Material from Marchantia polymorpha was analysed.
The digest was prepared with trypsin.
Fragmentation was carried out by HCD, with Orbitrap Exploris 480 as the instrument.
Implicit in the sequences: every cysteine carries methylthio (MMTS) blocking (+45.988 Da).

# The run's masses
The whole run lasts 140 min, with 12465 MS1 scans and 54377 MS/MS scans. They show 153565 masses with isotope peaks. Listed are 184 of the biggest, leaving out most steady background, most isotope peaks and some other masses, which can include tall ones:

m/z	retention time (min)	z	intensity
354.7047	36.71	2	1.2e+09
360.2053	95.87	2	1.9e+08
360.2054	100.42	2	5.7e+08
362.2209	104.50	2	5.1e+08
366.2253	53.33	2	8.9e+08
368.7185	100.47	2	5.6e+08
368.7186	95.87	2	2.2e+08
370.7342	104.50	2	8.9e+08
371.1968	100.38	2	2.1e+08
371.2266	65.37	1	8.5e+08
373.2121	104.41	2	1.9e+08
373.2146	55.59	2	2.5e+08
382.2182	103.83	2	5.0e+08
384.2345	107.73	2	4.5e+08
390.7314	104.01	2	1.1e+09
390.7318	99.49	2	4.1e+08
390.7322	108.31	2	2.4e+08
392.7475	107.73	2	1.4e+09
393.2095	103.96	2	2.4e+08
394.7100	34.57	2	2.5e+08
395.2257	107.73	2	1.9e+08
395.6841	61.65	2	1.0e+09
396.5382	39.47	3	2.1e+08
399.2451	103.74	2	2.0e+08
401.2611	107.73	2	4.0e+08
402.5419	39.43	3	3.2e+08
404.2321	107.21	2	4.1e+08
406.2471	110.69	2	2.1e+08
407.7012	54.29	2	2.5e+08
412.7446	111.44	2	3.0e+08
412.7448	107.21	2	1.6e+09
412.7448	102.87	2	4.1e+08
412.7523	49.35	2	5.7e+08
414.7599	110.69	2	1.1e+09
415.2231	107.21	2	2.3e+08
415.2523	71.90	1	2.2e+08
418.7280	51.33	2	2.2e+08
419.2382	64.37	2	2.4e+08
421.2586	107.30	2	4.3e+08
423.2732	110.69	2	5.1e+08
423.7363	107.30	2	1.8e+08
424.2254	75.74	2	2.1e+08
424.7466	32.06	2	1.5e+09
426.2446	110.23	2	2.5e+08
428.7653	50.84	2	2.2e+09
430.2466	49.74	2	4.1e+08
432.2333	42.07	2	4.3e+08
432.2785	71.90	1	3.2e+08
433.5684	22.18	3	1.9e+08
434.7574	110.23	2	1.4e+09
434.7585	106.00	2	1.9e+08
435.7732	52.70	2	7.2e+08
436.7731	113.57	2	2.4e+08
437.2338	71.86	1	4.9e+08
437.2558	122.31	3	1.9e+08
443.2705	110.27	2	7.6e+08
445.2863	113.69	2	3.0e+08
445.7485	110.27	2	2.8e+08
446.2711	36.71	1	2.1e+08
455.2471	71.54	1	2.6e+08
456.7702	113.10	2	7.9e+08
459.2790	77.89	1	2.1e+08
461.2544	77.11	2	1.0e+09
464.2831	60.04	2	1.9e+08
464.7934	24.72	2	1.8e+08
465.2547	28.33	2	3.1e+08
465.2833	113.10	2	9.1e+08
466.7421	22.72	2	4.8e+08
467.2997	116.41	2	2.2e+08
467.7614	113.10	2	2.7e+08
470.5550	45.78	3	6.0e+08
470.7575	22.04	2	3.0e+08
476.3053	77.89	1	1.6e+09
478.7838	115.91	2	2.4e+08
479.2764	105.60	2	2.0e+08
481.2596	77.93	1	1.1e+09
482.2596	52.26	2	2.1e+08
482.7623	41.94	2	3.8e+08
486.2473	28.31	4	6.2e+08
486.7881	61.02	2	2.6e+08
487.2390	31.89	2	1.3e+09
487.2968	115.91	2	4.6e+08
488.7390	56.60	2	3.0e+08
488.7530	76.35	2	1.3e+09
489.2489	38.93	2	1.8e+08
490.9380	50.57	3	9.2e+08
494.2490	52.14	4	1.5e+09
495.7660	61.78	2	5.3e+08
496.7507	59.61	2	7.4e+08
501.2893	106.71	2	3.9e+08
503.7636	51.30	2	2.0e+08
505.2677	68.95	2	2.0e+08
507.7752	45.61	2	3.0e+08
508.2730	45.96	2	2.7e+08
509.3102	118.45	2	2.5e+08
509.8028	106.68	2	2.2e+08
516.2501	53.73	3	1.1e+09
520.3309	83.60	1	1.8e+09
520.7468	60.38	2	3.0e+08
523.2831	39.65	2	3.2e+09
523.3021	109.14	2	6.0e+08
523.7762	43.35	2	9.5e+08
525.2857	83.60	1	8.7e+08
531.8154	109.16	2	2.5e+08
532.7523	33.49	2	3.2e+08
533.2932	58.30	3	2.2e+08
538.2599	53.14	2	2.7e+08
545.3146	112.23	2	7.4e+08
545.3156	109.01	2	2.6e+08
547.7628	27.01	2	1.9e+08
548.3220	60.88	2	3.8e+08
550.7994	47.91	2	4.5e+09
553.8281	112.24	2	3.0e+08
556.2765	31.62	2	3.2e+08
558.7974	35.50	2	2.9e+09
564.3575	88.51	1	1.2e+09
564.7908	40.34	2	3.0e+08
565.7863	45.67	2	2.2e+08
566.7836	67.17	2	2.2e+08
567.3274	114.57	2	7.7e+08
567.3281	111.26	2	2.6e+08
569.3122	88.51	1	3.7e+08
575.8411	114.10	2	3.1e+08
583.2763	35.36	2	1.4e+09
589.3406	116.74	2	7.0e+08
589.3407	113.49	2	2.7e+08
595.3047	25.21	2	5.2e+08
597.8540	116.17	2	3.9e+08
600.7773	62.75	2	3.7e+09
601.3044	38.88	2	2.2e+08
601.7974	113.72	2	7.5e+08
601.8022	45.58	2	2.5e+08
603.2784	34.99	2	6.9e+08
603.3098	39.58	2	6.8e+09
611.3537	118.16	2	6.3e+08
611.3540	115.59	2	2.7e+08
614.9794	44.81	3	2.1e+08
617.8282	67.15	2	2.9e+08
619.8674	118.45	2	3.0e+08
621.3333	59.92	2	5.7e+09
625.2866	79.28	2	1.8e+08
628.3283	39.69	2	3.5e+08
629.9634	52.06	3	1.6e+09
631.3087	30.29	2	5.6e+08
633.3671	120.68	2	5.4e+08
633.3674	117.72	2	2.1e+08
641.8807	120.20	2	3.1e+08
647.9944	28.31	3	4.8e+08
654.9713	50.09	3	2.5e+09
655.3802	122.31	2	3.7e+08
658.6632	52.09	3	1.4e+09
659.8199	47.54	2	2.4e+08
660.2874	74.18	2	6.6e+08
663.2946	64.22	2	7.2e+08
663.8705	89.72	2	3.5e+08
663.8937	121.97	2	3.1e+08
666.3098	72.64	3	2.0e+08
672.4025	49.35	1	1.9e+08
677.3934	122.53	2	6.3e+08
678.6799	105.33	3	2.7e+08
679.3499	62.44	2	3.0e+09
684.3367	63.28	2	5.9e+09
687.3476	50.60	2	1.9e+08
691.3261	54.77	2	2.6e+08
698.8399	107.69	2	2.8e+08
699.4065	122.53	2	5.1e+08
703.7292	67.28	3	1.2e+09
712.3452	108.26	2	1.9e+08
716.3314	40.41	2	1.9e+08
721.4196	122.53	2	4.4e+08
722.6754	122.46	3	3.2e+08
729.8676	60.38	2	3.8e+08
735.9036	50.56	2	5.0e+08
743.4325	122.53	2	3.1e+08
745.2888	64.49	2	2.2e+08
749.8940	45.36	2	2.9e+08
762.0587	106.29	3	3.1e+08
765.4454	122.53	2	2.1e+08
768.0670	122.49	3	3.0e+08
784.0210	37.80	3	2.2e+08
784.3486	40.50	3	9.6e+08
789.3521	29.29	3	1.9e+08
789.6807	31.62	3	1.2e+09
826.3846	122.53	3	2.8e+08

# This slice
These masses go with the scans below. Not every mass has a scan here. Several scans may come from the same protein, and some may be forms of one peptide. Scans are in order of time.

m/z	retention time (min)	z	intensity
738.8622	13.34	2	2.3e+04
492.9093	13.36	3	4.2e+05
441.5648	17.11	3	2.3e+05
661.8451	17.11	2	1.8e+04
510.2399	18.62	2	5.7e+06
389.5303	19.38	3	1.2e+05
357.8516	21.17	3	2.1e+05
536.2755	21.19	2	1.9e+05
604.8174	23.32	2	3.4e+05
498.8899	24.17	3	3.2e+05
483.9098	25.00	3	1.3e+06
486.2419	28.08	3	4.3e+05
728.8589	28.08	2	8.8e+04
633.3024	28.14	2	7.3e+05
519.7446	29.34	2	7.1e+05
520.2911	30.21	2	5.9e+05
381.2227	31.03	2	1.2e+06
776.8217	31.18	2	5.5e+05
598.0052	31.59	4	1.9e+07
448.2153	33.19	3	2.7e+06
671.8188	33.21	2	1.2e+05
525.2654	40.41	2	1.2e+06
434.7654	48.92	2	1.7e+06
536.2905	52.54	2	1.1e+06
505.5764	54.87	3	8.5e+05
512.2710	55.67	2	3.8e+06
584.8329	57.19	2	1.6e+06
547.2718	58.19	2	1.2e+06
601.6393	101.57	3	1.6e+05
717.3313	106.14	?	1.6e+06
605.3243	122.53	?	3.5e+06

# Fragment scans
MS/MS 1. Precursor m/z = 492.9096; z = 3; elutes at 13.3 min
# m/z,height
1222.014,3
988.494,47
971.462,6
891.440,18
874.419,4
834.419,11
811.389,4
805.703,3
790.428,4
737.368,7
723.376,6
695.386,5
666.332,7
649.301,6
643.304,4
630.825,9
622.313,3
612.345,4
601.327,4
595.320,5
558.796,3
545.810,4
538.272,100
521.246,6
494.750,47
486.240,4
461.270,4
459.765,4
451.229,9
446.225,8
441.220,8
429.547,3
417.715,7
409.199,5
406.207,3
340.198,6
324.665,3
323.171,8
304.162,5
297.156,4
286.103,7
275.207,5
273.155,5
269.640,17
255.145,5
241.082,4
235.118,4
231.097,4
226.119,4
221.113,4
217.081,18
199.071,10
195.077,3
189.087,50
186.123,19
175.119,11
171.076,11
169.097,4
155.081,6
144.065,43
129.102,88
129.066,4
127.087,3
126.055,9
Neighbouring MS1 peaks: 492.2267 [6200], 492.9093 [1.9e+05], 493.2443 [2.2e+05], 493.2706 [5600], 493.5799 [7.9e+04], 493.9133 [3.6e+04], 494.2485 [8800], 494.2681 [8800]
Peptide call: DTSGKPGPAQPHER - 99%
Protein: Uncharacterized protein (Mp_4g05080, A0AAF6B6I5)
Ion assignments:
- 175.12: y1
- 304.16: y2
- 441.22: y3
- 221.11: y3^2
- 538.27: y4
- 269.64: y4^2
- 666.33: y5
- 737.37: y6
- 834.42: y7
- 417.72: y7^2
- 891.44: y8
- 446.23: y8^2
- 988.49: y9
- 494.75: y9^2
- 558.80: y10^2
- 630.83: y12^2
- 217.08: b2
- 643.30: b7
- 811.39: b9
- 521.25: y4-17
- 649.30: y5-17
- 324.67: y5-18^2
- 409.20: y7-17^2
- 874.42: y8-17
- 971.46: y9-17
- 486.24: y9-17^2
- 622.31: y12-17^2
- 199.07: b2-18
- 286.10: b3-18
- 189.09: a2
- 127.09: int(PG-28)
- 155.08: int(PG)
- 169.10: int(PA)
- 186.12: int(GK)
- 226.12: int(QP)
- 235.12: int(PH)
- 255.15: int(SGK-18)
- 273.16: int(SGK)
- 297.16: int(PAQ)
- 323.17: int(PGPA)
- 340.20: int(GKPG)
- 451.23: int(PGPAQ)

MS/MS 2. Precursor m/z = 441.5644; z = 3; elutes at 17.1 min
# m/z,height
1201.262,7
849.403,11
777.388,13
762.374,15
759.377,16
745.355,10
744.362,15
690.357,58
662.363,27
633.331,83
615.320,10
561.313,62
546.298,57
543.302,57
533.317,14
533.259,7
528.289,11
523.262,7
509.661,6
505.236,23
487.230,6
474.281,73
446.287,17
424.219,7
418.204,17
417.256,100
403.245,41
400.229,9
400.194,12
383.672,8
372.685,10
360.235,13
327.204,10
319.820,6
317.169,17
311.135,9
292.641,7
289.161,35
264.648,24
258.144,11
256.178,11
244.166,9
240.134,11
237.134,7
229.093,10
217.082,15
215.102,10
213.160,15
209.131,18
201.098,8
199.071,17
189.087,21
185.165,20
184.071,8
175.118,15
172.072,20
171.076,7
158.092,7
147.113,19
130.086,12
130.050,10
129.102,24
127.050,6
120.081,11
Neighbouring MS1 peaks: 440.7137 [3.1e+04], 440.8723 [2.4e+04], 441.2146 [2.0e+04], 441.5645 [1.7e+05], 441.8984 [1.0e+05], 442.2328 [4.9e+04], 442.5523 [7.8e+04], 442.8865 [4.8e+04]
Peptide call: RVFASESEGGRK - 99%
Protein: Uncharacterized protein (Mp_4g05080, A0AAF6B6I5)
Ion assignments:
- 147.11: y1
- 360.24: y3
- 417.26: y4
- 209.13: y4^2
- 546.30: y5
- 633.33: y6
- 317.17: y6^2
- 762.37: y7
- 849.40: y8
- 256.18: b2
- 403.25: b3
- 474.28: b4
- 561.31: b5
- 690.36: b6
- 777.39: b7
- 129.10: y1-18
- 130.09: y1-17
- 400.23: y4-17
- 528.29: y5-18
- 264.65: y5-18^2
- 615.32: y6-18
- 744.36: y7-18
- 372.69: y7-18^2
- 120.08: b2-17^2
- 543.30: b5-18
- 759.38: b7-18
- 446.29: a4
- 533.32: a5
- 662.36: a6
- 189.09: int(SE-28)
- 199.07: int(SE-18)
- 217.08: int(SE)
- 400.19: int(EGGR)

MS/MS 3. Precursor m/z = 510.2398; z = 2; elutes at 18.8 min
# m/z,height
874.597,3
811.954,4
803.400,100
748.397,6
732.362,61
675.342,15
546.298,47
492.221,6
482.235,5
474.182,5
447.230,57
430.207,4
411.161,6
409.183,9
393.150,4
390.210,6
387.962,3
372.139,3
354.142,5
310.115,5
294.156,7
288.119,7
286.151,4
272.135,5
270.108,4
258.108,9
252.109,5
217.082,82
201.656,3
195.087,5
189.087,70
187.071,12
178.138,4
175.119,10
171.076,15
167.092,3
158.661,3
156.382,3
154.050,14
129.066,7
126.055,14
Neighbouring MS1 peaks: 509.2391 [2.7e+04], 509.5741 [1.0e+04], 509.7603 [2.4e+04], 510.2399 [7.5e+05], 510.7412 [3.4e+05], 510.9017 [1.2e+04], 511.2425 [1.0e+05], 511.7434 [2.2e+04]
Peptide call: SEAGEVGSGAR - 99%
Protein: Uncharacterized protein (Mp_4g05080, A0AAF6B6I5)
Ion assignments:
- 175.12: y1
- 390.21: y4
- 447.23: y5
- 546.30: y6
- 675.34: y7
- 732.36: y8
- 803.40: y9
- 217.08: b2
- 288.12: b3
- 474.18: b5
- 286.15: y3-17
- 430.21: y5-17
- 270.11: b3-18
- 189.09: a2
- 129.07: int(AG)
- 187.07: int(GE)
- 258.11: int(EAG)

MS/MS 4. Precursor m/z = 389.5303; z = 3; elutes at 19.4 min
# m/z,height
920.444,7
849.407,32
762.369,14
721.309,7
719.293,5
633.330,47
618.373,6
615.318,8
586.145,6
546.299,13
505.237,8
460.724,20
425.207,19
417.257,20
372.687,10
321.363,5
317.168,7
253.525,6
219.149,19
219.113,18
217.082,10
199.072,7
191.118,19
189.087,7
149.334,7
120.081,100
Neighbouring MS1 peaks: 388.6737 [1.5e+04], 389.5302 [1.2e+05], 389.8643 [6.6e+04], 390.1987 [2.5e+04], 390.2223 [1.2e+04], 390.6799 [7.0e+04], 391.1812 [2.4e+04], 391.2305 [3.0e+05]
Against scan 2, the neutral mass is about 156.10 Da lighter. Recurring here: that scan's y4, y5, y6, y6^2, y7 and y8.
Peptide call: VFASESEGGRK - 99%
Protein: Uncharacterized protein (Mp_4g05080, A0AAF6B6I5)
Ion assignments:
- 417.26: y4
- 546.30: y5
- 633.33: y6
- 317.17: y6^2
- 762.37: y7
- 849.41: y8
- 425.21: y8^2
- 920.44: y9
- 460.72: y9^2
- 615.32: y6-18
- 372.69: y7-18^2
- 219.15: a2
- 189.09: int(SE-28)
- 191.12: int(FA-28)
- 199.07: int(SE-18)
- 217.08: int(SE)
- 219.11: int(FA)
- 120.08: imm. F

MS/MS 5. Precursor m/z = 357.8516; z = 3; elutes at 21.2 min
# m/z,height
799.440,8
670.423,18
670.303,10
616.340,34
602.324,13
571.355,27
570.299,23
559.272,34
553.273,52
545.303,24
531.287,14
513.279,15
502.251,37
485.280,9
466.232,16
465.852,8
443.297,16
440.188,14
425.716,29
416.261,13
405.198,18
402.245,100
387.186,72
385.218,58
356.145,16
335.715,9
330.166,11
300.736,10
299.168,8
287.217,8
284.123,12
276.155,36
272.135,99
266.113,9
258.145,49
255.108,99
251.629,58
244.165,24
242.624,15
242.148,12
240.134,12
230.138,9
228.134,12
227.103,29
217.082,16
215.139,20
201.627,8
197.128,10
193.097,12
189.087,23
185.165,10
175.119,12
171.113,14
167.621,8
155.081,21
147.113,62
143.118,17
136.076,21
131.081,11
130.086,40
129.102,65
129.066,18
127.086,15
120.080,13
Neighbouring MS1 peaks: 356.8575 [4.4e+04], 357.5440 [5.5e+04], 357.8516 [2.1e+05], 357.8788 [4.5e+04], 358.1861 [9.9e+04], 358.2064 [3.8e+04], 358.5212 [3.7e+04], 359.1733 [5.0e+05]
Peptide call: DRLQGPEEK - 99%
Protein: Uncharacterized protein (Mp_4g05080, A0AAF6B6I5)
Ion assignments:
- 147.11: y1
- 276.16: y2
- 405.20: y3
- 502.25: y4
- 251.63: y4^2
- 559.27: y5
- 272.14: b2
- 385.22: b3
- 513.28: b4
- 570.30: b5
- 129.10: y1-18
- 130.09: y1-17
- 258.15: y2-18
- 387.19: y3-18
- 242.62: y4-18^2
- 670.30: y6-17
- 255.11: b2-17
- 553.27: b5-17
- 485.28: a4
- 127.09: int(GP-28)
- 155.08: int(GP)
- 227.10: int(PE)
- 242.15: int(LQ)
- 266.11: int(GPE-18)
- 284.12: int(GPE)
- 356.15: int(PEE)

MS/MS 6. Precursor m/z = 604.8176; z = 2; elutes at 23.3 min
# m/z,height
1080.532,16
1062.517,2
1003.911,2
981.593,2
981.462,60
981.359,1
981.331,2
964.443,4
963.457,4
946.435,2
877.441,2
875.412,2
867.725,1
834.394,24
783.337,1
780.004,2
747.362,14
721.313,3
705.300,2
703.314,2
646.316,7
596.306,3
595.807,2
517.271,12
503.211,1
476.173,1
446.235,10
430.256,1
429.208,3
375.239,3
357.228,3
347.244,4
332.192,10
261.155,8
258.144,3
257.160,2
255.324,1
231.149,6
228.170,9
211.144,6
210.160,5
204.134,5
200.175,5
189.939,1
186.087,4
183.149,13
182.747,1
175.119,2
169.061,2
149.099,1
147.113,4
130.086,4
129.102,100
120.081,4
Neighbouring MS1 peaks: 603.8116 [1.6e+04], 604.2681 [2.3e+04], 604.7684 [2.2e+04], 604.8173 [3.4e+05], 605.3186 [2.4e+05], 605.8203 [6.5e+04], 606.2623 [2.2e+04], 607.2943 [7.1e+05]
Peptide call: KVFSTEANAGGK - 99%
Protein: Uncharacterized protein (Mp_4g05080, A0AAF6B6I5)
Ion assignments:
- 147.11: y1
- 204.13: y2
- 261.16: y3
- 332.19: y4
- 446.24: y5
- 517.27: y6
- 646.32: y7
- 747.36: y8
- 834.39: y9
- 981.46: y10
- 1080.53: y11
- 228.17: b2
- 375.24: b3
- 877.44: b8
- 1062.52: b11
- 129.10: y1-18
- 130.09: y1-17
- 429.21: y5-17
- 963.46: y10-18
- 964.44: y10-17
- 210.16: b2-18
- 211.14: b2-17
- 357.23: b3-18
- 200.18: a2
- 347.24: a3
- 595.81: p-18^2
- 596.31: p-17^2
- 186.09: int(AN)
- 120.08: imm. F

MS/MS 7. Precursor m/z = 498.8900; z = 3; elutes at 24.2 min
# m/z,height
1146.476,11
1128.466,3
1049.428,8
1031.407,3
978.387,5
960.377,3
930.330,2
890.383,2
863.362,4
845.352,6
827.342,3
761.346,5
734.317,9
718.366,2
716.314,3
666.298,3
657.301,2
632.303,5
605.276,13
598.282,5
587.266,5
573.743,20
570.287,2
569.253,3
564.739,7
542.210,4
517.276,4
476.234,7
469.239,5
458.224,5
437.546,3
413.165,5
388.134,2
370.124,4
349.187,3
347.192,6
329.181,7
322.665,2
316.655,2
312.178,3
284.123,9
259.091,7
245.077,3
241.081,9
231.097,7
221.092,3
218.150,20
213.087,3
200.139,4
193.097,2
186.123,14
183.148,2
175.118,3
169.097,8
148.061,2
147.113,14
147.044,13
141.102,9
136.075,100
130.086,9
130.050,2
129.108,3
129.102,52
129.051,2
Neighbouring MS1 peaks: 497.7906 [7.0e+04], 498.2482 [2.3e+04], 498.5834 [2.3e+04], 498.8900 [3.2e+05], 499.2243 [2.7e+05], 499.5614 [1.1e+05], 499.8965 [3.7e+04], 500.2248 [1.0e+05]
Peptide call: YGKPADEEEEEAK - 99%
Protein: Uncharacterized protein (Mp_4g05080, A0AAF6B6I5)
Ion assignments:
- 147.11: y1
- 218.15: y2
- 347.19: y3
- 476.23: y4
- 605.28: y5
- 734.32: y6
- 863.36: y7
- 978.39: y8
- 1049.43: y9
- 1146.48: y10
- 573.74: y10^2
- 666.30: y12^2
- 221.09: b2
- 349.19: b3
- 517.28: b5
- 632.30: b6
- 316.66: b6^2
- 761.35: b7
- 890.38: b8
- 129.10: y1-18
- 130.09: y1-17
- 200.14: y2-18
- 329.18: y3-18
- 458.22: y4-18
- 587.27: y5-18
- 716.31: y6-18
- 845.35: y7-18
- 960.38: y8-18
- 1031.41: y9-18
- 1128.47: y10-18
- 564.74: y10-18^2
- 657.30: y12-18^2
- 193.10: a2
- 141.10: int(PA-28)
- 169.10: int(PA)
- 186.12: int(GK)
- 231.10: int(EE-28)
- 241.08: int(EE-18)
- 245.08: int(DE)
- 259.09: int(EE)
- 284.12: int(PAD)
- 370.12: int(EEE-18)
- 388.13: int(EEE)
- 413.17: int(PADE)
- 542.21: int(PADEE)
- 136.08: imm. Y

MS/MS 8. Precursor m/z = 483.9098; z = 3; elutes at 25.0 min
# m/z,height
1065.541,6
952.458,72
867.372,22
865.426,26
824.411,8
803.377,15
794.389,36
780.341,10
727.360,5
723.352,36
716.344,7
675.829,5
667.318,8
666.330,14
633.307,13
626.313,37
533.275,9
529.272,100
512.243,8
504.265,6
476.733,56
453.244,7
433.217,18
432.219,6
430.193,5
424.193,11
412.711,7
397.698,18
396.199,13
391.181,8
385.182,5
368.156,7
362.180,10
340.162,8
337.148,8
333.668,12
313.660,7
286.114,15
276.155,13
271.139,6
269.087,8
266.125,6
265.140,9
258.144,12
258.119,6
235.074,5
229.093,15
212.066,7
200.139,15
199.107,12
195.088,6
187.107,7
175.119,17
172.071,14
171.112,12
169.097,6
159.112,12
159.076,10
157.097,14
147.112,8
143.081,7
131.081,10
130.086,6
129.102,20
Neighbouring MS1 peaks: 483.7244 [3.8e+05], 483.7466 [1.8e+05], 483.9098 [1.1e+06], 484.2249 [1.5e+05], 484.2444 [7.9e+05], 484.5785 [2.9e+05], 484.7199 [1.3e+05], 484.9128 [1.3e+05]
Peptide call: VGNNISAAGHPQER - 99%
Protein: Uncharacterized protein (Mp_4g05080, A0AAF6B6I5)
Ion assignments:
- 175.12: y1
- 432.22: y3
- 529.27: y4
- 265.14: y4^2
- 666.33: y5
- 333.67: y5^2
- 723.35: y6
- 362.18: y6^2
- 794.39: y7
- 397.70: y7^2
- 865.43: y8
- 433.22: y8^2
- 952.46: y9
- 476.73: y9^2
- 1065.54: y10
- 533.28: y10^2
- 675.83: y13^2
- 157.10: b2
- 271.14: b3
- 385.18: b4
- 512.24: y4-17
- 667.32: y13-17^2
- 368.16: b4-17
- 129.10: a2
- 131.08: int(SA-28)
- 143.08: int(AA)
- 159.08: int(SA)
- 172.07: int(GN)
- 195.09: int(GH)
- 229.09: int(NN)
- 266.13: int(AGH)
- 286.11: int(GNN)
Probable second peptide in the scan: VSM(ox)EIDEK (2+), giving y1 147.11, b2 187.11, y2 276.16, y3 391.18, y4 504.27, y5 633.31, y6 780.34, y7 867.37

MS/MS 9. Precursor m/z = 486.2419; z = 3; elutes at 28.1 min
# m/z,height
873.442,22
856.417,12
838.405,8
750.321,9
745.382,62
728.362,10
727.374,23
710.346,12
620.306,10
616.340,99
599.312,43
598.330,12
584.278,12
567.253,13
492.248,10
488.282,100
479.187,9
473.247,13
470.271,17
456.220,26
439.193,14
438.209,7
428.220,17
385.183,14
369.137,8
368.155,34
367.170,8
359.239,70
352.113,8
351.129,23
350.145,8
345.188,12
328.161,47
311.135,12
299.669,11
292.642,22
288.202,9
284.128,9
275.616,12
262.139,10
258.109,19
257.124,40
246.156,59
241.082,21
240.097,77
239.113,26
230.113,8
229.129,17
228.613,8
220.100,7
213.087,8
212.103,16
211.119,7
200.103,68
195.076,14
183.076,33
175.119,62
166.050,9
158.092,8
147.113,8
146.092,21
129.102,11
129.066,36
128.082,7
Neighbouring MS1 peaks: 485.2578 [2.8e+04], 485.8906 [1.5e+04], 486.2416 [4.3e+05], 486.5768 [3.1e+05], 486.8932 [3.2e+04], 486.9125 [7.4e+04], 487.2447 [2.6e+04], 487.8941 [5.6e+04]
Peptide call: AQQQQQEQELAR - 99%
Protein: Uncharacterized protein (Mp_4g05080, A0AAF6B6I5)
Ion assignments:
- 175.12: y1
- 246.16: y2
- 359.24: y3
- 488.28: y4
- 616.34: y5
- 745.38: y6
- 873.44: y7
- 200.10: b2
- 328.16: b3
- 456.22: b4
- 584.28: b5
- 158.09: y1-17
- 229.13: y2-17
- 470.27: y4-18
- 598.33: y5-18
- 599.31: y5-17
- 299.67: y5-18^2
- 727.37: y6-18
- 728.36: y6-17
- 856.42: y7-17
- 428.22: y7-18^2
- 492.25: y8-18^2
- 620.31: y10-18^2
- 183.08: b2-17
- 311.14: b3-17
- 438.21: b4-18
- 439.19: b4-17
- 567.25: b5-17
- 230.11: int(QE-28)
- 240.10: int(QE-18)
- 257.12: int(QQ)
- 258.11: int(QE)
- 385.18: int(QQQ)

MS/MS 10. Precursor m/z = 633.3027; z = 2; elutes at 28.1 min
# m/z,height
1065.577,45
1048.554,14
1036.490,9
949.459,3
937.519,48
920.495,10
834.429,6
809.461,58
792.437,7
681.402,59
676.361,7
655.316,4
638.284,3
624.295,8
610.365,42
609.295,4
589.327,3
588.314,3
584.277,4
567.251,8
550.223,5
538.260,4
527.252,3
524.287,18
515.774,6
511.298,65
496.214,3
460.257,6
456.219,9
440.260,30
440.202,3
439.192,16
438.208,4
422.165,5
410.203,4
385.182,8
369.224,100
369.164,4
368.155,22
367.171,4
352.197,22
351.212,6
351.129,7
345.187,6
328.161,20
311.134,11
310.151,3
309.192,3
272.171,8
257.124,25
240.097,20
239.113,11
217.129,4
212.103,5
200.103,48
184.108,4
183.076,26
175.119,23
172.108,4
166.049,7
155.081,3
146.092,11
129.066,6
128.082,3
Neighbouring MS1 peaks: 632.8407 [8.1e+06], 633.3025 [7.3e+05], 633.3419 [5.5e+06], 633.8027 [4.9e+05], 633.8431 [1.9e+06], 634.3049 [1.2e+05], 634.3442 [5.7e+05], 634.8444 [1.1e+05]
Peptide call: QTSDGTSTVVDR - 75%
Protein: Uncharacterized protein (Mp_4g05080, A0AAF6B6I5), if the peptide is right
Ion assignments:
- 175.12: y1
- 589.33: y5
- 676.36: y6
- 834.43: y8
- 949.46: y9
- 1036.49: y10
- 212.10: b2-18
- 624.30: p-18^2

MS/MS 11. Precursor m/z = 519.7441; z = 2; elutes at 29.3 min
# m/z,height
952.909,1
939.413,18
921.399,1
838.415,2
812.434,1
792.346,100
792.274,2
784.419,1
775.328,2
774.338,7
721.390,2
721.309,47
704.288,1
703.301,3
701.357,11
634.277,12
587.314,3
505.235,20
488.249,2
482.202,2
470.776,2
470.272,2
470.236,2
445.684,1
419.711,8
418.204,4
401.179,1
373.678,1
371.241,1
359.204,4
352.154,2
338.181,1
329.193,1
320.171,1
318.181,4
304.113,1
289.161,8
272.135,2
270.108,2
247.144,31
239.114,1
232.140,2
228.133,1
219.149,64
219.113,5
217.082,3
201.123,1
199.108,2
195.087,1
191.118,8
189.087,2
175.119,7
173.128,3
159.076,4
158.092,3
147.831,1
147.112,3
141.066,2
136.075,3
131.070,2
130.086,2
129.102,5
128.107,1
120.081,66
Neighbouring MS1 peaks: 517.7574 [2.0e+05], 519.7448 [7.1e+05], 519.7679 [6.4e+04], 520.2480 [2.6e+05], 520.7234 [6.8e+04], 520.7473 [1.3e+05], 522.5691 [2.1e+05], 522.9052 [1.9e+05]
Relative to scan 4, the neutral mass is about 128.10 Da lighter. Shifted by that mass: that scan's y4 to 289.16 (y3 here), y5 to 418.20 (y4 here), y6 to 505.24 (y5 here), y7 to 634.28 (y6 here), y8 to 721.31 (y7 here).
Peptide call: VFASESEGGR - 99%
Protein: Uncharacterized protein (Mp_4g05080, A0AAF6B6I5)
Ion assignments:
- 175.12: y1
- 232.14: y2
- 289.16: y3
- 418.20: y4
- 505.24: y5
- 634.28: y6
- 721.31: y7
- 792.35: y8
- 939.41: y9
- 247.14: b2
- 318.18: b3
- 158.09: y1-17
- 272.14: y3-17
- 401.18: y4-17
- 703.30: y7-18
- 704.29: y7-17
- 352.15: y7-18^2
- 774.34: y8-18
- 921.40: y9-18
- 219.15: a2
- 141.07: int(AS-18)
- 159.08: int(AS)
- 189.09: int(SE-28)
- 191.12: int(FA-28)
- 217.08: int(SE)
- 219.11: int(FA)
- 304.11: int(SES)
- 120.08: imm. F

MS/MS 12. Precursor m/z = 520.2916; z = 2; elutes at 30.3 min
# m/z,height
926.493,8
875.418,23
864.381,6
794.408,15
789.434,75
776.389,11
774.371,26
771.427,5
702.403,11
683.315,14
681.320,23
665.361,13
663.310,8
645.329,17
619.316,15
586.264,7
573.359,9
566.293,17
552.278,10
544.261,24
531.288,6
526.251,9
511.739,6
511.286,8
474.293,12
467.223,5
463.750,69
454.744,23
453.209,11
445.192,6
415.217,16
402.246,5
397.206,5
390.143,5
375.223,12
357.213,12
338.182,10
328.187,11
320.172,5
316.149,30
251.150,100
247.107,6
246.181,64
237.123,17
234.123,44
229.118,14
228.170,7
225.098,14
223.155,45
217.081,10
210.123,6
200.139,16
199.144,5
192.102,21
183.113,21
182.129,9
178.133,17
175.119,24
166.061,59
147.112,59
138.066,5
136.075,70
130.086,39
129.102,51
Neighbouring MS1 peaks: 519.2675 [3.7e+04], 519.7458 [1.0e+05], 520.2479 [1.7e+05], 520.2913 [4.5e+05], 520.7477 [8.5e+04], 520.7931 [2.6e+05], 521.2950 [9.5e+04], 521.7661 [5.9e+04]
Peptide call: LHSEVVEVK - 99%
Protein: Uncharacterized protein (Mp_4g05080, A0AAF6B6I5)
Ion assignments:
- 147.11: y1
- 246.18: y2
- 375.22: y3
- 474.29: y4
- 573.36: y5
- 702.40: y6
- 789.43: y7
- 926.49: y8
- 463.75: y8^2
- 251.15: b2
- 338.18: b3
- 467.22: b4
- 566.29: b5
- 665.36: b6
- 794.41: b7
- 129.10: y1-18
- 130.09: y1-17
- 228.17: y2-18
- 357.21: y3-18
- 771.43: y7-18
- 454.74: y8-18^2
- 320.17: b3-18
- 776.39: b7-18
- 223.16: a2
- 511.29: p-18^2
- 199.14: int(VV)
- 217.08: int(SE)
- 225.10: int(HS)
- 229.12: int(EV)
- 316.15: int(SEV)
- 328.19: int(EVV)
- 415.22: int(SEVV)
- 453.21: int(HSEV)
Probable second peptide in the scan: YTENENLR (2+), giving y1 175.12, y3 402.25, y4 531.29, y5 645.33, y6 774.37, y7 875.42

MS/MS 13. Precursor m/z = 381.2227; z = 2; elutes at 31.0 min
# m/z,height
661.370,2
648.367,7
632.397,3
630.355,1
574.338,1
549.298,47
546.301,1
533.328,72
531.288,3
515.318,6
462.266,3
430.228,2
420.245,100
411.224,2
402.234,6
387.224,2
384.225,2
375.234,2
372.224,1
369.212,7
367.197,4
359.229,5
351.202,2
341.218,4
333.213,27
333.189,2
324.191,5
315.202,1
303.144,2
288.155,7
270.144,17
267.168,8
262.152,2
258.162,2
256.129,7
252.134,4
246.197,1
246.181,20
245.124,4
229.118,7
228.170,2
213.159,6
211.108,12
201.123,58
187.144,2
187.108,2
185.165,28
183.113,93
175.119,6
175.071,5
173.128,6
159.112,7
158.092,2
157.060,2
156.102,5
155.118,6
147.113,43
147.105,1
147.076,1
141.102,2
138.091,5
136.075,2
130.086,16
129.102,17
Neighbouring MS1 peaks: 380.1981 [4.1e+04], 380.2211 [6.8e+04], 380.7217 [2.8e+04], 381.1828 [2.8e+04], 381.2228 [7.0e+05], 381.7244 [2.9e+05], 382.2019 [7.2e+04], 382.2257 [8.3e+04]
Peptide call: EVLSSVK - 95%
Protein: Ribosomal RNA-processing protein 12-like conserved domain-containing protein (Mp_1g25050, A0AAF6AU24)
Ion assignments:
- 147.11: y1
- 246.18: y2
- 333.21: y3
- 420.25: y4
- 533.33: y5
- 267.17: y5^2
- 632.40: y6
- 229.12: b2
- 129.10: y1-18
- 130.09: y1-17
- 228.17: y2-18
- 315.20: y3-18
- 402.23: y4-18
- 515.32: y5-18
- 258.16: y5-18^2
- 211.11: b2-18
- 324.19: b3-18
- 411.22: b4-18
- 201.12: a2
- 147.08: int(SS-28)
- 157.06: int(SS-18)
- 159.11: int(SV-28)
- 175.07: int(SS)
- 185.17: int(VL-28)
- 187.11: int(SV)
- 213.16: int(VL)
- 270.14: int(LSS-18)
- 288.16: int(LSS)
- 387.22: int(VLSS)

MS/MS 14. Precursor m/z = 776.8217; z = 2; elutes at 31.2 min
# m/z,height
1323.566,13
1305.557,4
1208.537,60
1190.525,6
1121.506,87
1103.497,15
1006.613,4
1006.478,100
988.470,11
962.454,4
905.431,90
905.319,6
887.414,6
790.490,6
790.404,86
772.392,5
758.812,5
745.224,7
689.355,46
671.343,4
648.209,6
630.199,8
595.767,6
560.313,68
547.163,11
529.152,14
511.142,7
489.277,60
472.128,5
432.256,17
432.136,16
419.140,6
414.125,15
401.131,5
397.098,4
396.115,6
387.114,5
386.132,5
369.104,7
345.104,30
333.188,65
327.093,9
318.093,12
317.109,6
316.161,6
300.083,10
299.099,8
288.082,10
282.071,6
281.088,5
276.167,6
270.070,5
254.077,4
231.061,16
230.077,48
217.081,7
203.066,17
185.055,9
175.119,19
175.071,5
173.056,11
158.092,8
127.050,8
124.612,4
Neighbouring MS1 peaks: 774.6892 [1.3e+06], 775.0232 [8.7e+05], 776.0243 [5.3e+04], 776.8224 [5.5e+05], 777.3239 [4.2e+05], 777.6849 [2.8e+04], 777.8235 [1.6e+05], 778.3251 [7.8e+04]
Peptide call: GGDDSDTDTEAGVGTR - 99%
Protein: Uncharacterized protein (Mp_4g05080, A0AAF6B6I5)
Ion assignments:
- 175.12: y1
- 276.17: y2
- 333.19: y3
- 432.26: y4
- 489.28: y5
- 560.31: y6
- 689.36: y7
- 790.40: y8
- 905.43: y9
- 1006.48: y10
- 1121.51: y11
- 1208.54: y12
- 1323.57: y13
- 230.08: b3
- 345.10: b4
- 432.14: b5
- 547.16: b6
- 648.21: b7
- 158.09: y1-17
- 316.16: y3-17
- 671.34: y7-18
- 772.39: y8-18
- 887.41: y9-18
- 988.47: y10-18
- 1103.50: y11-18
- 1190.53: y12-18
- 595.77: y12-18^2
- 1305.56: y13-18
- 327.09: b4-18
- 414.13: b5-18
- 529.15: b6-18
- 630.20: b7-18
- 745.22: b8-18
- 317.11: a4
- 173.06: int(GD)
- 175.07: int(DS-28)
- 185.06: int(DS-18)
- 203.07: int(DS)
- 217.08: int(DT)
- 231.06: int(DD)
- 288.08: int(GDD)
- 300.08: int(DDS-18)
- 318.09: int(DDS)
- 419.14: int(DSDT)

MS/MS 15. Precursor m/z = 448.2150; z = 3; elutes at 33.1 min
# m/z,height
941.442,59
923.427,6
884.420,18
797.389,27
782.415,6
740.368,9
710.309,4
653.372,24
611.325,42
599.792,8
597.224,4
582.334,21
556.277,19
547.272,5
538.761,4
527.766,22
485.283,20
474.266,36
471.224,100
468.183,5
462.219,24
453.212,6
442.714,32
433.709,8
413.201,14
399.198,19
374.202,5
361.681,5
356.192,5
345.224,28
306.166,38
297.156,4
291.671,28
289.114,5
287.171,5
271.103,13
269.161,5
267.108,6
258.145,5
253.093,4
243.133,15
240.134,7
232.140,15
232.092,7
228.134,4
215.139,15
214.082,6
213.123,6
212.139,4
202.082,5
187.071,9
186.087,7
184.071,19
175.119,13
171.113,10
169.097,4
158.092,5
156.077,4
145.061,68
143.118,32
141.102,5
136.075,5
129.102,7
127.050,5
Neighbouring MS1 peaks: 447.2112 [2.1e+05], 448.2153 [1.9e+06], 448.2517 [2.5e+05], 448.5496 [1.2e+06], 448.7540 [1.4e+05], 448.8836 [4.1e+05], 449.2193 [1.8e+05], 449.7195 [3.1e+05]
Peptide call: SGSGLGSGEHELGR - 99%
Protein: Uncharacterized protein (Mp_4g05080, A0AAF6B6I5)
Ion assignments:
- 175.12: y1
- 232.14: y2
- 345.22: y3
- 474.27: y4
- 611.33: y5
- 306.17: y5^2
- 740.37: y6
- 797.39: y7
- 399.20: y7^2
- 884.42: y8
- 442.71: y8^2
- 941.44: y9
- 471.22: y9^2
- 527.77: y10^2
- 556.28: y11^2
- 599.79: y12^2
- 145.06: b2
- 232.09: b3
- 289.11: b4
- 158.09: y1-17
- 361.68: y6-18^2
- 433.71: y8-18^2
- 923.43: y9-18
- 462.22: y9-18^2
- 547.27: y11-18^2
- 127.05: b2-18
- 214.08: b3-18
- 271.10: b4-18
- 143.12: int(GL-28)
- 171.11: int(GL)
- 184.07: int(GSG-18)
- 187.07: int(GE)
- 202.08: int(GSG)
- 215.14: int(EL-28)
- 228.13: int(GLG)
- 240.13: int(SGL-18)
- 243.13: int(EL)
- 258.15: int(SGL)
- 267.11: int(EH)

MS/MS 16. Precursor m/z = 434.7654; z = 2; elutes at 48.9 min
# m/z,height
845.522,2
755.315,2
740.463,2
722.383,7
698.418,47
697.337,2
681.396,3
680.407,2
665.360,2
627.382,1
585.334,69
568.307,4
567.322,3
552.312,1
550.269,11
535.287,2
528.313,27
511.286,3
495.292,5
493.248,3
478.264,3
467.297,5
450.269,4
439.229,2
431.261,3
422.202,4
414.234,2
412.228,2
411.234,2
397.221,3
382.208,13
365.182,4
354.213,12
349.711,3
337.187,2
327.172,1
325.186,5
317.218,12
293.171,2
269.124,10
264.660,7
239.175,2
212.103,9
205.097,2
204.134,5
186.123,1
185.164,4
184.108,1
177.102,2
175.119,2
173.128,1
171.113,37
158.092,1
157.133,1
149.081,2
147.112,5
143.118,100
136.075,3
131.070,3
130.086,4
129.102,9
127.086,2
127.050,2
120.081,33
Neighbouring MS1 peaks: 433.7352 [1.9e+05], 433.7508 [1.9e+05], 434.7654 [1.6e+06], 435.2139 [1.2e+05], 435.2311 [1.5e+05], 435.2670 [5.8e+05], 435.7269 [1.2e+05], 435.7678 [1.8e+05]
Peptide call: AVIGPNLGK - 99%
Protein: Ribosomal RNA-processing protein 12-like conserved domain-containing protein (Mp_1g25050, A0AAF6AU24)
Ion assignments:
- 147.11: y1
- 204.13: y2
- 317.22: y3
- 431.26: y4
- 528.31: y5
- 264.66: y5^2
- 585.33: y6
- 293.17: y6^2
- 698.42: y7
- 349.71: y7^2
- 171.11: b2
- 552.31: b6
- 129.10: y1-18
- 130.09: y1-17
- 186.12: y2-18
- 414.23: y4-17
- 511.29: y5-17
- 568.31: y6-17
- 681.40: y7-17
- 535.29: b6-17
- 143.12: a2
- 184.11: int(PN-28)
- 212.10: int(PN)
- 269.12: int(GPN)
- 325.19: int(PNL)
- 382.21: int(IGPN)

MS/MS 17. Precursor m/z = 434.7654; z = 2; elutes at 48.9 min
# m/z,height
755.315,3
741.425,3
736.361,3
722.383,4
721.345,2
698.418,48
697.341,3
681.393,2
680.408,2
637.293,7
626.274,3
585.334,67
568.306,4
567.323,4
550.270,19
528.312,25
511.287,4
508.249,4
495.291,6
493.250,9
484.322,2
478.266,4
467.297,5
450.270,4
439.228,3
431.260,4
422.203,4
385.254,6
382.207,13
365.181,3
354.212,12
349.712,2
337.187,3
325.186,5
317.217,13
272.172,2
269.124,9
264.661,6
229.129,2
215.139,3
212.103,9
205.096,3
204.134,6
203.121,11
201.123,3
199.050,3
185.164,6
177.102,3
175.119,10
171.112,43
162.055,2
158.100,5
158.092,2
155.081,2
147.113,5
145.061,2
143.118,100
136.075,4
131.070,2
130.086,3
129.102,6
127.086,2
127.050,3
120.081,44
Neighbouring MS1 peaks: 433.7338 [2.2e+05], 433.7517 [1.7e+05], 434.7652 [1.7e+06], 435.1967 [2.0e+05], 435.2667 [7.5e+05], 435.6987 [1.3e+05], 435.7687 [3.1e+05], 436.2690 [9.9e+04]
The same precursor as scan 16 and at about the same time. Recurring here: scan 16's y2, y3, y4, y5, y5^2, y6, y7 and y7^2.
Peptide call: AVIGPNLGK - 99%
Protein: Ribosomal RNA-processing protein 12-like conserved domain-containing protein (Mp_1g25050, A0AAF6AU24)
Ion assignments:
- 147.11: y1
- 204.13: y2
- 317.22: y3
- 431.26: y4
- 528.31: y5
- 264.66: y5^2
- 585.33: y6
- 698.42: y7
- 349.71: y7^2
- 171.11: b2
- 129.10: y1-18
- 130.09: y1-17
- 511.29: y5-17
- 568.31: y6-17
- 681.39: y7-17
- 143.12: a2
- 127.09: int(GP-28)
- 155.08: int(GP)
- 212.10: int(PN)
- 269.12: int(GPN)
- 325.19: int(PNL)
- 382.21: int(IGPN)

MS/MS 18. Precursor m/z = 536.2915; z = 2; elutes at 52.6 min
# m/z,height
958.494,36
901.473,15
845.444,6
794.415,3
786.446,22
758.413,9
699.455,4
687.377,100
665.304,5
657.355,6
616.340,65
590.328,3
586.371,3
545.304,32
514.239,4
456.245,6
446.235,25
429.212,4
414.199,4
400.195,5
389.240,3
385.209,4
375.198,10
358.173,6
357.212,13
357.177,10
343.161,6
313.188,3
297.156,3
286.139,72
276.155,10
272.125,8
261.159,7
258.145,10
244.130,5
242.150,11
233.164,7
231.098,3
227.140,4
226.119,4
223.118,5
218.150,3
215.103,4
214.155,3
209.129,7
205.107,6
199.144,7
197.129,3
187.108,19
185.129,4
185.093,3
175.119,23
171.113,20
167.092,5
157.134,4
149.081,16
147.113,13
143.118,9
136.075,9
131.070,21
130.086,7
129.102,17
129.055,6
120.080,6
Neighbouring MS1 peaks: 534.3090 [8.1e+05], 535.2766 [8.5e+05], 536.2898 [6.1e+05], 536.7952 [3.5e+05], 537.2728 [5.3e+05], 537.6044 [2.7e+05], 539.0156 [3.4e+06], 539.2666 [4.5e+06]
Peptide call: LGDVAAVAAER - 99%
Protein: Uncharacterized protein (Mp_4g05080, A0AAF6B6I5)
Ion assignments:
- 175.12: y1
- 375.20: y3
- 446.24: y4
- 545.30: y5
- 616.34: y6
- 687.38: y7
- 786.45: y8
- 901.47: y9
- 958.49: y10
- 171.11: b2
- 286.14: b3
- 385.21: b4
- 456.25: b5
- 358.17: y3-17
- 429.21: y4-17
- 143.12: a2
- 258.15: a3
- 357.21: a4
- 187.11: int(DV-28)
- 215.10: int(DV)
- 242.15: int(VAA)
- 272.13: int(GDV)
- 313.19: int(AAVA)
- 343.16: int(GDVA)
- 357.18: int(DVAA)

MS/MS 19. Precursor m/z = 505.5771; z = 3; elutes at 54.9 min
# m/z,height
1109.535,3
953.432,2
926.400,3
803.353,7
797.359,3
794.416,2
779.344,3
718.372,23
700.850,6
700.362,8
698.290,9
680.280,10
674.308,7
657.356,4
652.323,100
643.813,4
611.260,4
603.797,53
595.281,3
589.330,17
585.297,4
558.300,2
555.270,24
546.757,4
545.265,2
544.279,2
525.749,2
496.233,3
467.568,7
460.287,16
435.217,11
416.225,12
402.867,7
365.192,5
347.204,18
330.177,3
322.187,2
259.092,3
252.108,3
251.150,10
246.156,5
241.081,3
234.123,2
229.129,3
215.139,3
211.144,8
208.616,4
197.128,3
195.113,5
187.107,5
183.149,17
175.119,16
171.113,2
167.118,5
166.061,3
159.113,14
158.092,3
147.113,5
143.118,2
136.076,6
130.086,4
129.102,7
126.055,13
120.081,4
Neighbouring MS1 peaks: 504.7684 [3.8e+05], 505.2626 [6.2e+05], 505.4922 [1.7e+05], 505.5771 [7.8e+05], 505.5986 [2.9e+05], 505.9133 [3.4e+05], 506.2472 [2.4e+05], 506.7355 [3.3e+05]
Peptide call: IHNMDSVEEITAR - 99%
Protein: Uncharacterized protein (Mp_4g05080, A0AAF6B6I5)
Ion assignments:
- 175.12: y1
- 246.16: y2
- 347.20: y3
- 460.29: y4
- 589.33: y5
- 718.37: y6
- 251.15: b2
- 365.19: b3
- 496.23: b4
- 611.26: b5
- 698.29: b6
- 797.36: b7
- 926.40: b8
- 158.09: y1-17
- 229.13: y2-17
- 330.18: y3-17
- 700.36: y6-18
- 680.28: b6-18
- 779.34: b7-18

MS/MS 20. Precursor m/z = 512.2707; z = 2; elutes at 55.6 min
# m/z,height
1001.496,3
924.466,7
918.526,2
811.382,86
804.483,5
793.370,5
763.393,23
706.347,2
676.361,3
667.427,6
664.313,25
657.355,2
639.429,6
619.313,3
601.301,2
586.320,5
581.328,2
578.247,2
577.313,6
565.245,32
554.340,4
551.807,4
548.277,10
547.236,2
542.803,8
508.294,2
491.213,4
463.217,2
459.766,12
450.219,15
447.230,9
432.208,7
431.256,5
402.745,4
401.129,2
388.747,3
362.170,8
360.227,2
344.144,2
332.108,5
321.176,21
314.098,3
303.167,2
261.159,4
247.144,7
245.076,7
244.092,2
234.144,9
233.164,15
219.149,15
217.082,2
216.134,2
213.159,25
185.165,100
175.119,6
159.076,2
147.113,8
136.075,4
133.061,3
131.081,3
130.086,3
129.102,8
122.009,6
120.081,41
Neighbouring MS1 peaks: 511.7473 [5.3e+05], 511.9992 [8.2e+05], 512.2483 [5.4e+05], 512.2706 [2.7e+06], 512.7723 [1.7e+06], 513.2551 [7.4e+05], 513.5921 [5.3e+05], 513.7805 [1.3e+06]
Peptide call: VIFVDESSK - 99%
Protein: Uncharacterized protein (Mp_4g05080, A0AAF6B6I5)
Ion assignments:
- 147.11: y1
- 234.14: y2
- 321.18: y3
- 450.22: y4
- 565.25: y5
- 664.31: y6
- 811.38: y7
- 924.47: y8
- 213.16: b2
- 360.23: b3
- 129.10: y1-18
- 130.09: y1-17
- 216.13: y2-18
- 303.17: y3-18
- 432.21: y4-18
- 547.24: y5-18
- 793.37: y7-18
- 185.17: a2
- 217.08: int(ES)
- 219.15: int(FV-28)
- 233.16: int(IF-28)
- 245.08: int(DE)
- 247.14: int(FV)
- 261.16: int(IF)
- 314.10: int(DES-18)
- 332.11: int(DES)
- 344.14: int(VDE)
- 362.17: int(FVD)
- 491.21: int(FVDE)
- 120.08: imm. F
Probable second peptide in the scan: RVLGQLHGGPSSCSATGTNR (4+), giving y1 175.12, y4 447.23, y5 548.28, b5 554.34, y6 619.31, b6 667.43, y7 706.35, b7 804.48, b9 918.53

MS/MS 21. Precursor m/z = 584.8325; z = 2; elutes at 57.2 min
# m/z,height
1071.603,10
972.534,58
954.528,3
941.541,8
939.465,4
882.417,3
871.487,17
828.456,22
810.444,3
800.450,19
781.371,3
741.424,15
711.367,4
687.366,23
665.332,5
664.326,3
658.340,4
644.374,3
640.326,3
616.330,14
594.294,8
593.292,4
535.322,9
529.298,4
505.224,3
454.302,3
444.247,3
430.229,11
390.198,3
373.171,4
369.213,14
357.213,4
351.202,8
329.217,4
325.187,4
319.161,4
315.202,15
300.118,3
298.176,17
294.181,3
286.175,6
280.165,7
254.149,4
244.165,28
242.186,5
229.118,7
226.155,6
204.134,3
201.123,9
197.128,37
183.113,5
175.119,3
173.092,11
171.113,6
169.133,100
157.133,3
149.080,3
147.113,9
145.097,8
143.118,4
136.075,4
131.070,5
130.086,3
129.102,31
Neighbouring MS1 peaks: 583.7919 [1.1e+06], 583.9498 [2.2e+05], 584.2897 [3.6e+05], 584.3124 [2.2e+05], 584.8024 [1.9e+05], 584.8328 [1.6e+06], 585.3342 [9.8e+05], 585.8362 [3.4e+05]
Peptide call: PVTALASVDAPK - 99%
Protein: Uncharacterized protein (Mp_4g05080, A0AAF6B6I5)
Ion assignments:
- 147.11: y1
- 244.17: y2
- 315.20: y3
- 430.23: y4
- 529.30: y5
- 616.33: y6
- 687.37: y7
- 800.45: y8
- 871.49: y9
- 972.53: y10
- 1071.60: y11
- 197.13: b2
- 298.18: b3
- 369.21: b4
- 129.10: y1-18
- 130.09: y1-17
- 226.16: y2-18
- 954.53: y10-18
- 280.17: b3-18
- 351.20: b4-18
- 535.32: b6-18
- 169.13: a2
- 145.10: int(TA-28)
- 173.09: int(TA)
- 183.11: int(VT-18)
- 201.12: int(VT)
- 286.18: int(TAL)
- 357.21: int(TALA)
- 373.17: int(ASVD)

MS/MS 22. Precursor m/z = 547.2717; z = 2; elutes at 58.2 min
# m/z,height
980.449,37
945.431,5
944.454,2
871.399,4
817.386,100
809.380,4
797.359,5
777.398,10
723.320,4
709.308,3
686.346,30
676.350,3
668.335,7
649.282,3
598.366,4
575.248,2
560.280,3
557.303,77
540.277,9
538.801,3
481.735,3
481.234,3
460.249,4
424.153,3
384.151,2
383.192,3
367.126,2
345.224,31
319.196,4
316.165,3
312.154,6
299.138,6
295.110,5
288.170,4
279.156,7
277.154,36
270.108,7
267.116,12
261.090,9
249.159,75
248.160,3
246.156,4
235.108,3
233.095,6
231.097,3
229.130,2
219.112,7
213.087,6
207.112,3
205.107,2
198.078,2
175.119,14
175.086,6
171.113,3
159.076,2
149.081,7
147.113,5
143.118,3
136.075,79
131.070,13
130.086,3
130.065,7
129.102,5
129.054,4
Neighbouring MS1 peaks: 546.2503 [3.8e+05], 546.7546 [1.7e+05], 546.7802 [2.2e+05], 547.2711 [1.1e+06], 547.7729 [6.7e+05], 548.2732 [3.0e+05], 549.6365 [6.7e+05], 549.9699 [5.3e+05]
Peptide call: IYMEPDVAR - 99%
Protein: Uncharacterized protein (Mp_4g05080, A0AAF6B6I5)
Ion assignments:
- 175.12: y1
- 246.16: y2
- 345.22: y3
- 460.25: y4
- 557.30: y5
- 279.16: y5^2
- 686.35: y6
- 817.39: y7
- 980.45: y8
- 277.15: b2
- 229.13: y2-17
- 540.28: y5-17
- 668.34: y6-18
- 249.16: a2
- 143.12: int(VA-28)
- 171.11: int(VA)
- 213.09: int(PD)
- 233.10: int(ME-28)
- 261.09: int(ME)
- 267.12: int(YM-28)
- 295.11: int(YM)
- 312.15: int(PDV)
- 383.19: int(PDVA)
- 424.15: int(YME)
- 136.08: imm. Y

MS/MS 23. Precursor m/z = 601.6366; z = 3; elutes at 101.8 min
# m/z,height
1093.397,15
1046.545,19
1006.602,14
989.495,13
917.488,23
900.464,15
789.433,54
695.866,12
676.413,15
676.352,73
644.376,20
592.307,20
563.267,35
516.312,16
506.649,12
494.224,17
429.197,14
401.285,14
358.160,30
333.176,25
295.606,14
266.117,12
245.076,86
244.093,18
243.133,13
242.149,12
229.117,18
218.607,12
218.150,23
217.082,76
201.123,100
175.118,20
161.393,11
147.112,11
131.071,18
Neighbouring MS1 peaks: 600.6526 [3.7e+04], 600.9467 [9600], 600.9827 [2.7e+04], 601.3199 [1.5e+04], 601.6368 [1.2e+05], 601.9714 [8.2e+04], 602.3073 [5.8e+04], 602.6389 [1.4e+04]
Peptide call: DELATDQLQILTEDAK - 99%
Protein: Uncharacterized protein (Mp_4g05080, A0AAF6B6I5)
Ion assignments:
- 147.11: y1
- 218.15: y2
- 333.18: y3
- 563.27: y5
- 676.35: y6
- 789.43: y7
- 917.49: y8
- 245.08: b2
- 358.16: b3
- 429.20: b4
- 201.12: y2-17
- 900.46: y8-17
- 217.08: a2
- 242.15: int(QL)
- 243.13: int(EL)
- 244.09: int(DQ)

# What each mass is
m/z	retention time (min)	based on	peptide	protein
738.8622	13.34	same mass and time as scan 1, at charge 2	DTSGKPGPAQPHER	Uncharacterized protein (A0AAF6B6I5)
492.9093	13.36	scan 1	DTSGKPGPAQPHER	Uncharacterized protein (A0AAF6B6I5)
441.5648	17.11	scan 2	RVFASESEGGRK	Uncharacterized protein (A0AAF6B6I5)
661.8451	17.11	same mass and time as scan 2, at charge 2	RVFASESEGGRK	Uncharacterized protein (A0AAF6B6I5)
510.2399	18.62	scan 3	SEAGEVGSGAR	Uncharacterized protein (A0AAF6B6I5)
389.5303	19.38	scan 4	VFASESEGGRK	Uncharacterized protein (A0AAF6B6I5)
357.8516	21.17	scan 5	DRLQGPEEK	Uncharacterized protein (A0AAF6B6I5)
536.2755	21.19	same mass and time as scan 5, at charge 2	DRLQGPEEK	Uncharacterized protein (A0AAF6B6I5)
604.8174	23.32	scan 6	KVFSTEANAGGK	Uncharacterized protein (A0AAF6B6I5)
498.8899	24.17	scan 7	YGKPADEEEEEAK	Uncharacterized protein (A0AAF6B6I5)
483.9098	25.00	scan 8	VGNNISAAGHPQER	Uncharacterized protein (A0AAF6B6I5)
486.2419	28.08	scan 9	AQQQQQEQELAR	Uncharacterized protein (A0AAF6B6I5)
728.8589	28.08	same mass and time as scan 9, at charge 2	AQQQQQEQELAR	Uncharacterized protein (A0AAF6B6I5)
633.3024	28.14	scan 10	QTSDGTSTVVDR (uncertain)	Uncharacterized protein (A0AAF6B6I5), if the peptide is right
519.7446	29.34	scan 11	VFASESEGGR	Uncharacterized protein (A0AAF6B6I5)
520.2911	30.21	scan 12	LHSEVVEVK	Uncharacterized protein (A0AAF6B6I5)
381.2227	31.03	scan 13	EVLSSVK	Ribosomal RNA-processing protein 12-like conserved domain-containing protein (A0AAF6AU24)
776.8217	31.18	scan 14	GGDDSDTDTEAGVGTR	Uncharacterized protein (A0AAF6B6I5)
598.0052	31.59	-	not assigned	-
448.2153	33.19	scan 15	SGSGLGSGEHELGR	Uncharacterized protein (A0AAF6B6I5)
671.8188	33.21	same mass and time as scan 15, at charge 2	SGSGLGSGEHELGR	Uncharacterized protein (A0AAF6B6I5)
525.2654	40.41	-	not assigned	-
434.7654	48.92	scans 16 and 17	AVIGPNLGK	Ribosomal RNA-processing protein 12-like conserved domain-containing protein (A0AAF6AU24)
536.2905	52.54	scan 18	LGDVAAVAAER	Uncharacterized protein (A0AAF6B6I5)
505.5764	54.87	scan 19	IHNMDSVEEITAR	Uncharacterized protein (A0AAF6B6I5)
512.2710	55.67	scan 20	VIFVDESSK	Uncharacterized protein (A0AAF6B6I5)
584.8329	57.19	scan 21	PVTALASVDAPK	Uncharacterized protein (A0AAF6B6I5)
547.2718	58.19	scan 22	IYMEPDVAR	Uncharacterized protein (A0AAF6B6I5)
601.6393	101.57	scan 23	DELATDQLQILTEDAK	Uncharacterized protein (A0AAF6B6I5)
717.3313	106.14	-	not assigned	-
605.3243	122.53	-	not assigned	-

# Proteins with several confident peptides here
- Scans 1, 2, 3, 4, 5, 6, 7, 8, 9, 11, 12, 14, 15, 18, 19, 20, 21, 22 and 23: 19 peptides of Uncharacterized protein (Mp_4g05080, A0AAF6B6I5). These scans cover residues 150-162, 289-299, 527-540, 571-593, 601-609, 691-699, 719-730, 791-806, 842-861, 960-975, 982-994, 1020-1031, 1088-1101, 1121-1132 and 1183-1194 of its 1693 residues. Scan 10 may belong here too.
- Scans 13, 16 and 17: 2 peptides of Ribosomal RNA-processing protein 12-like conserved domain-containing protein (Mp_1g25050, A0AAF6AU24). These scans cover residues 200-208 and 1126-1132 of its 1306 residues.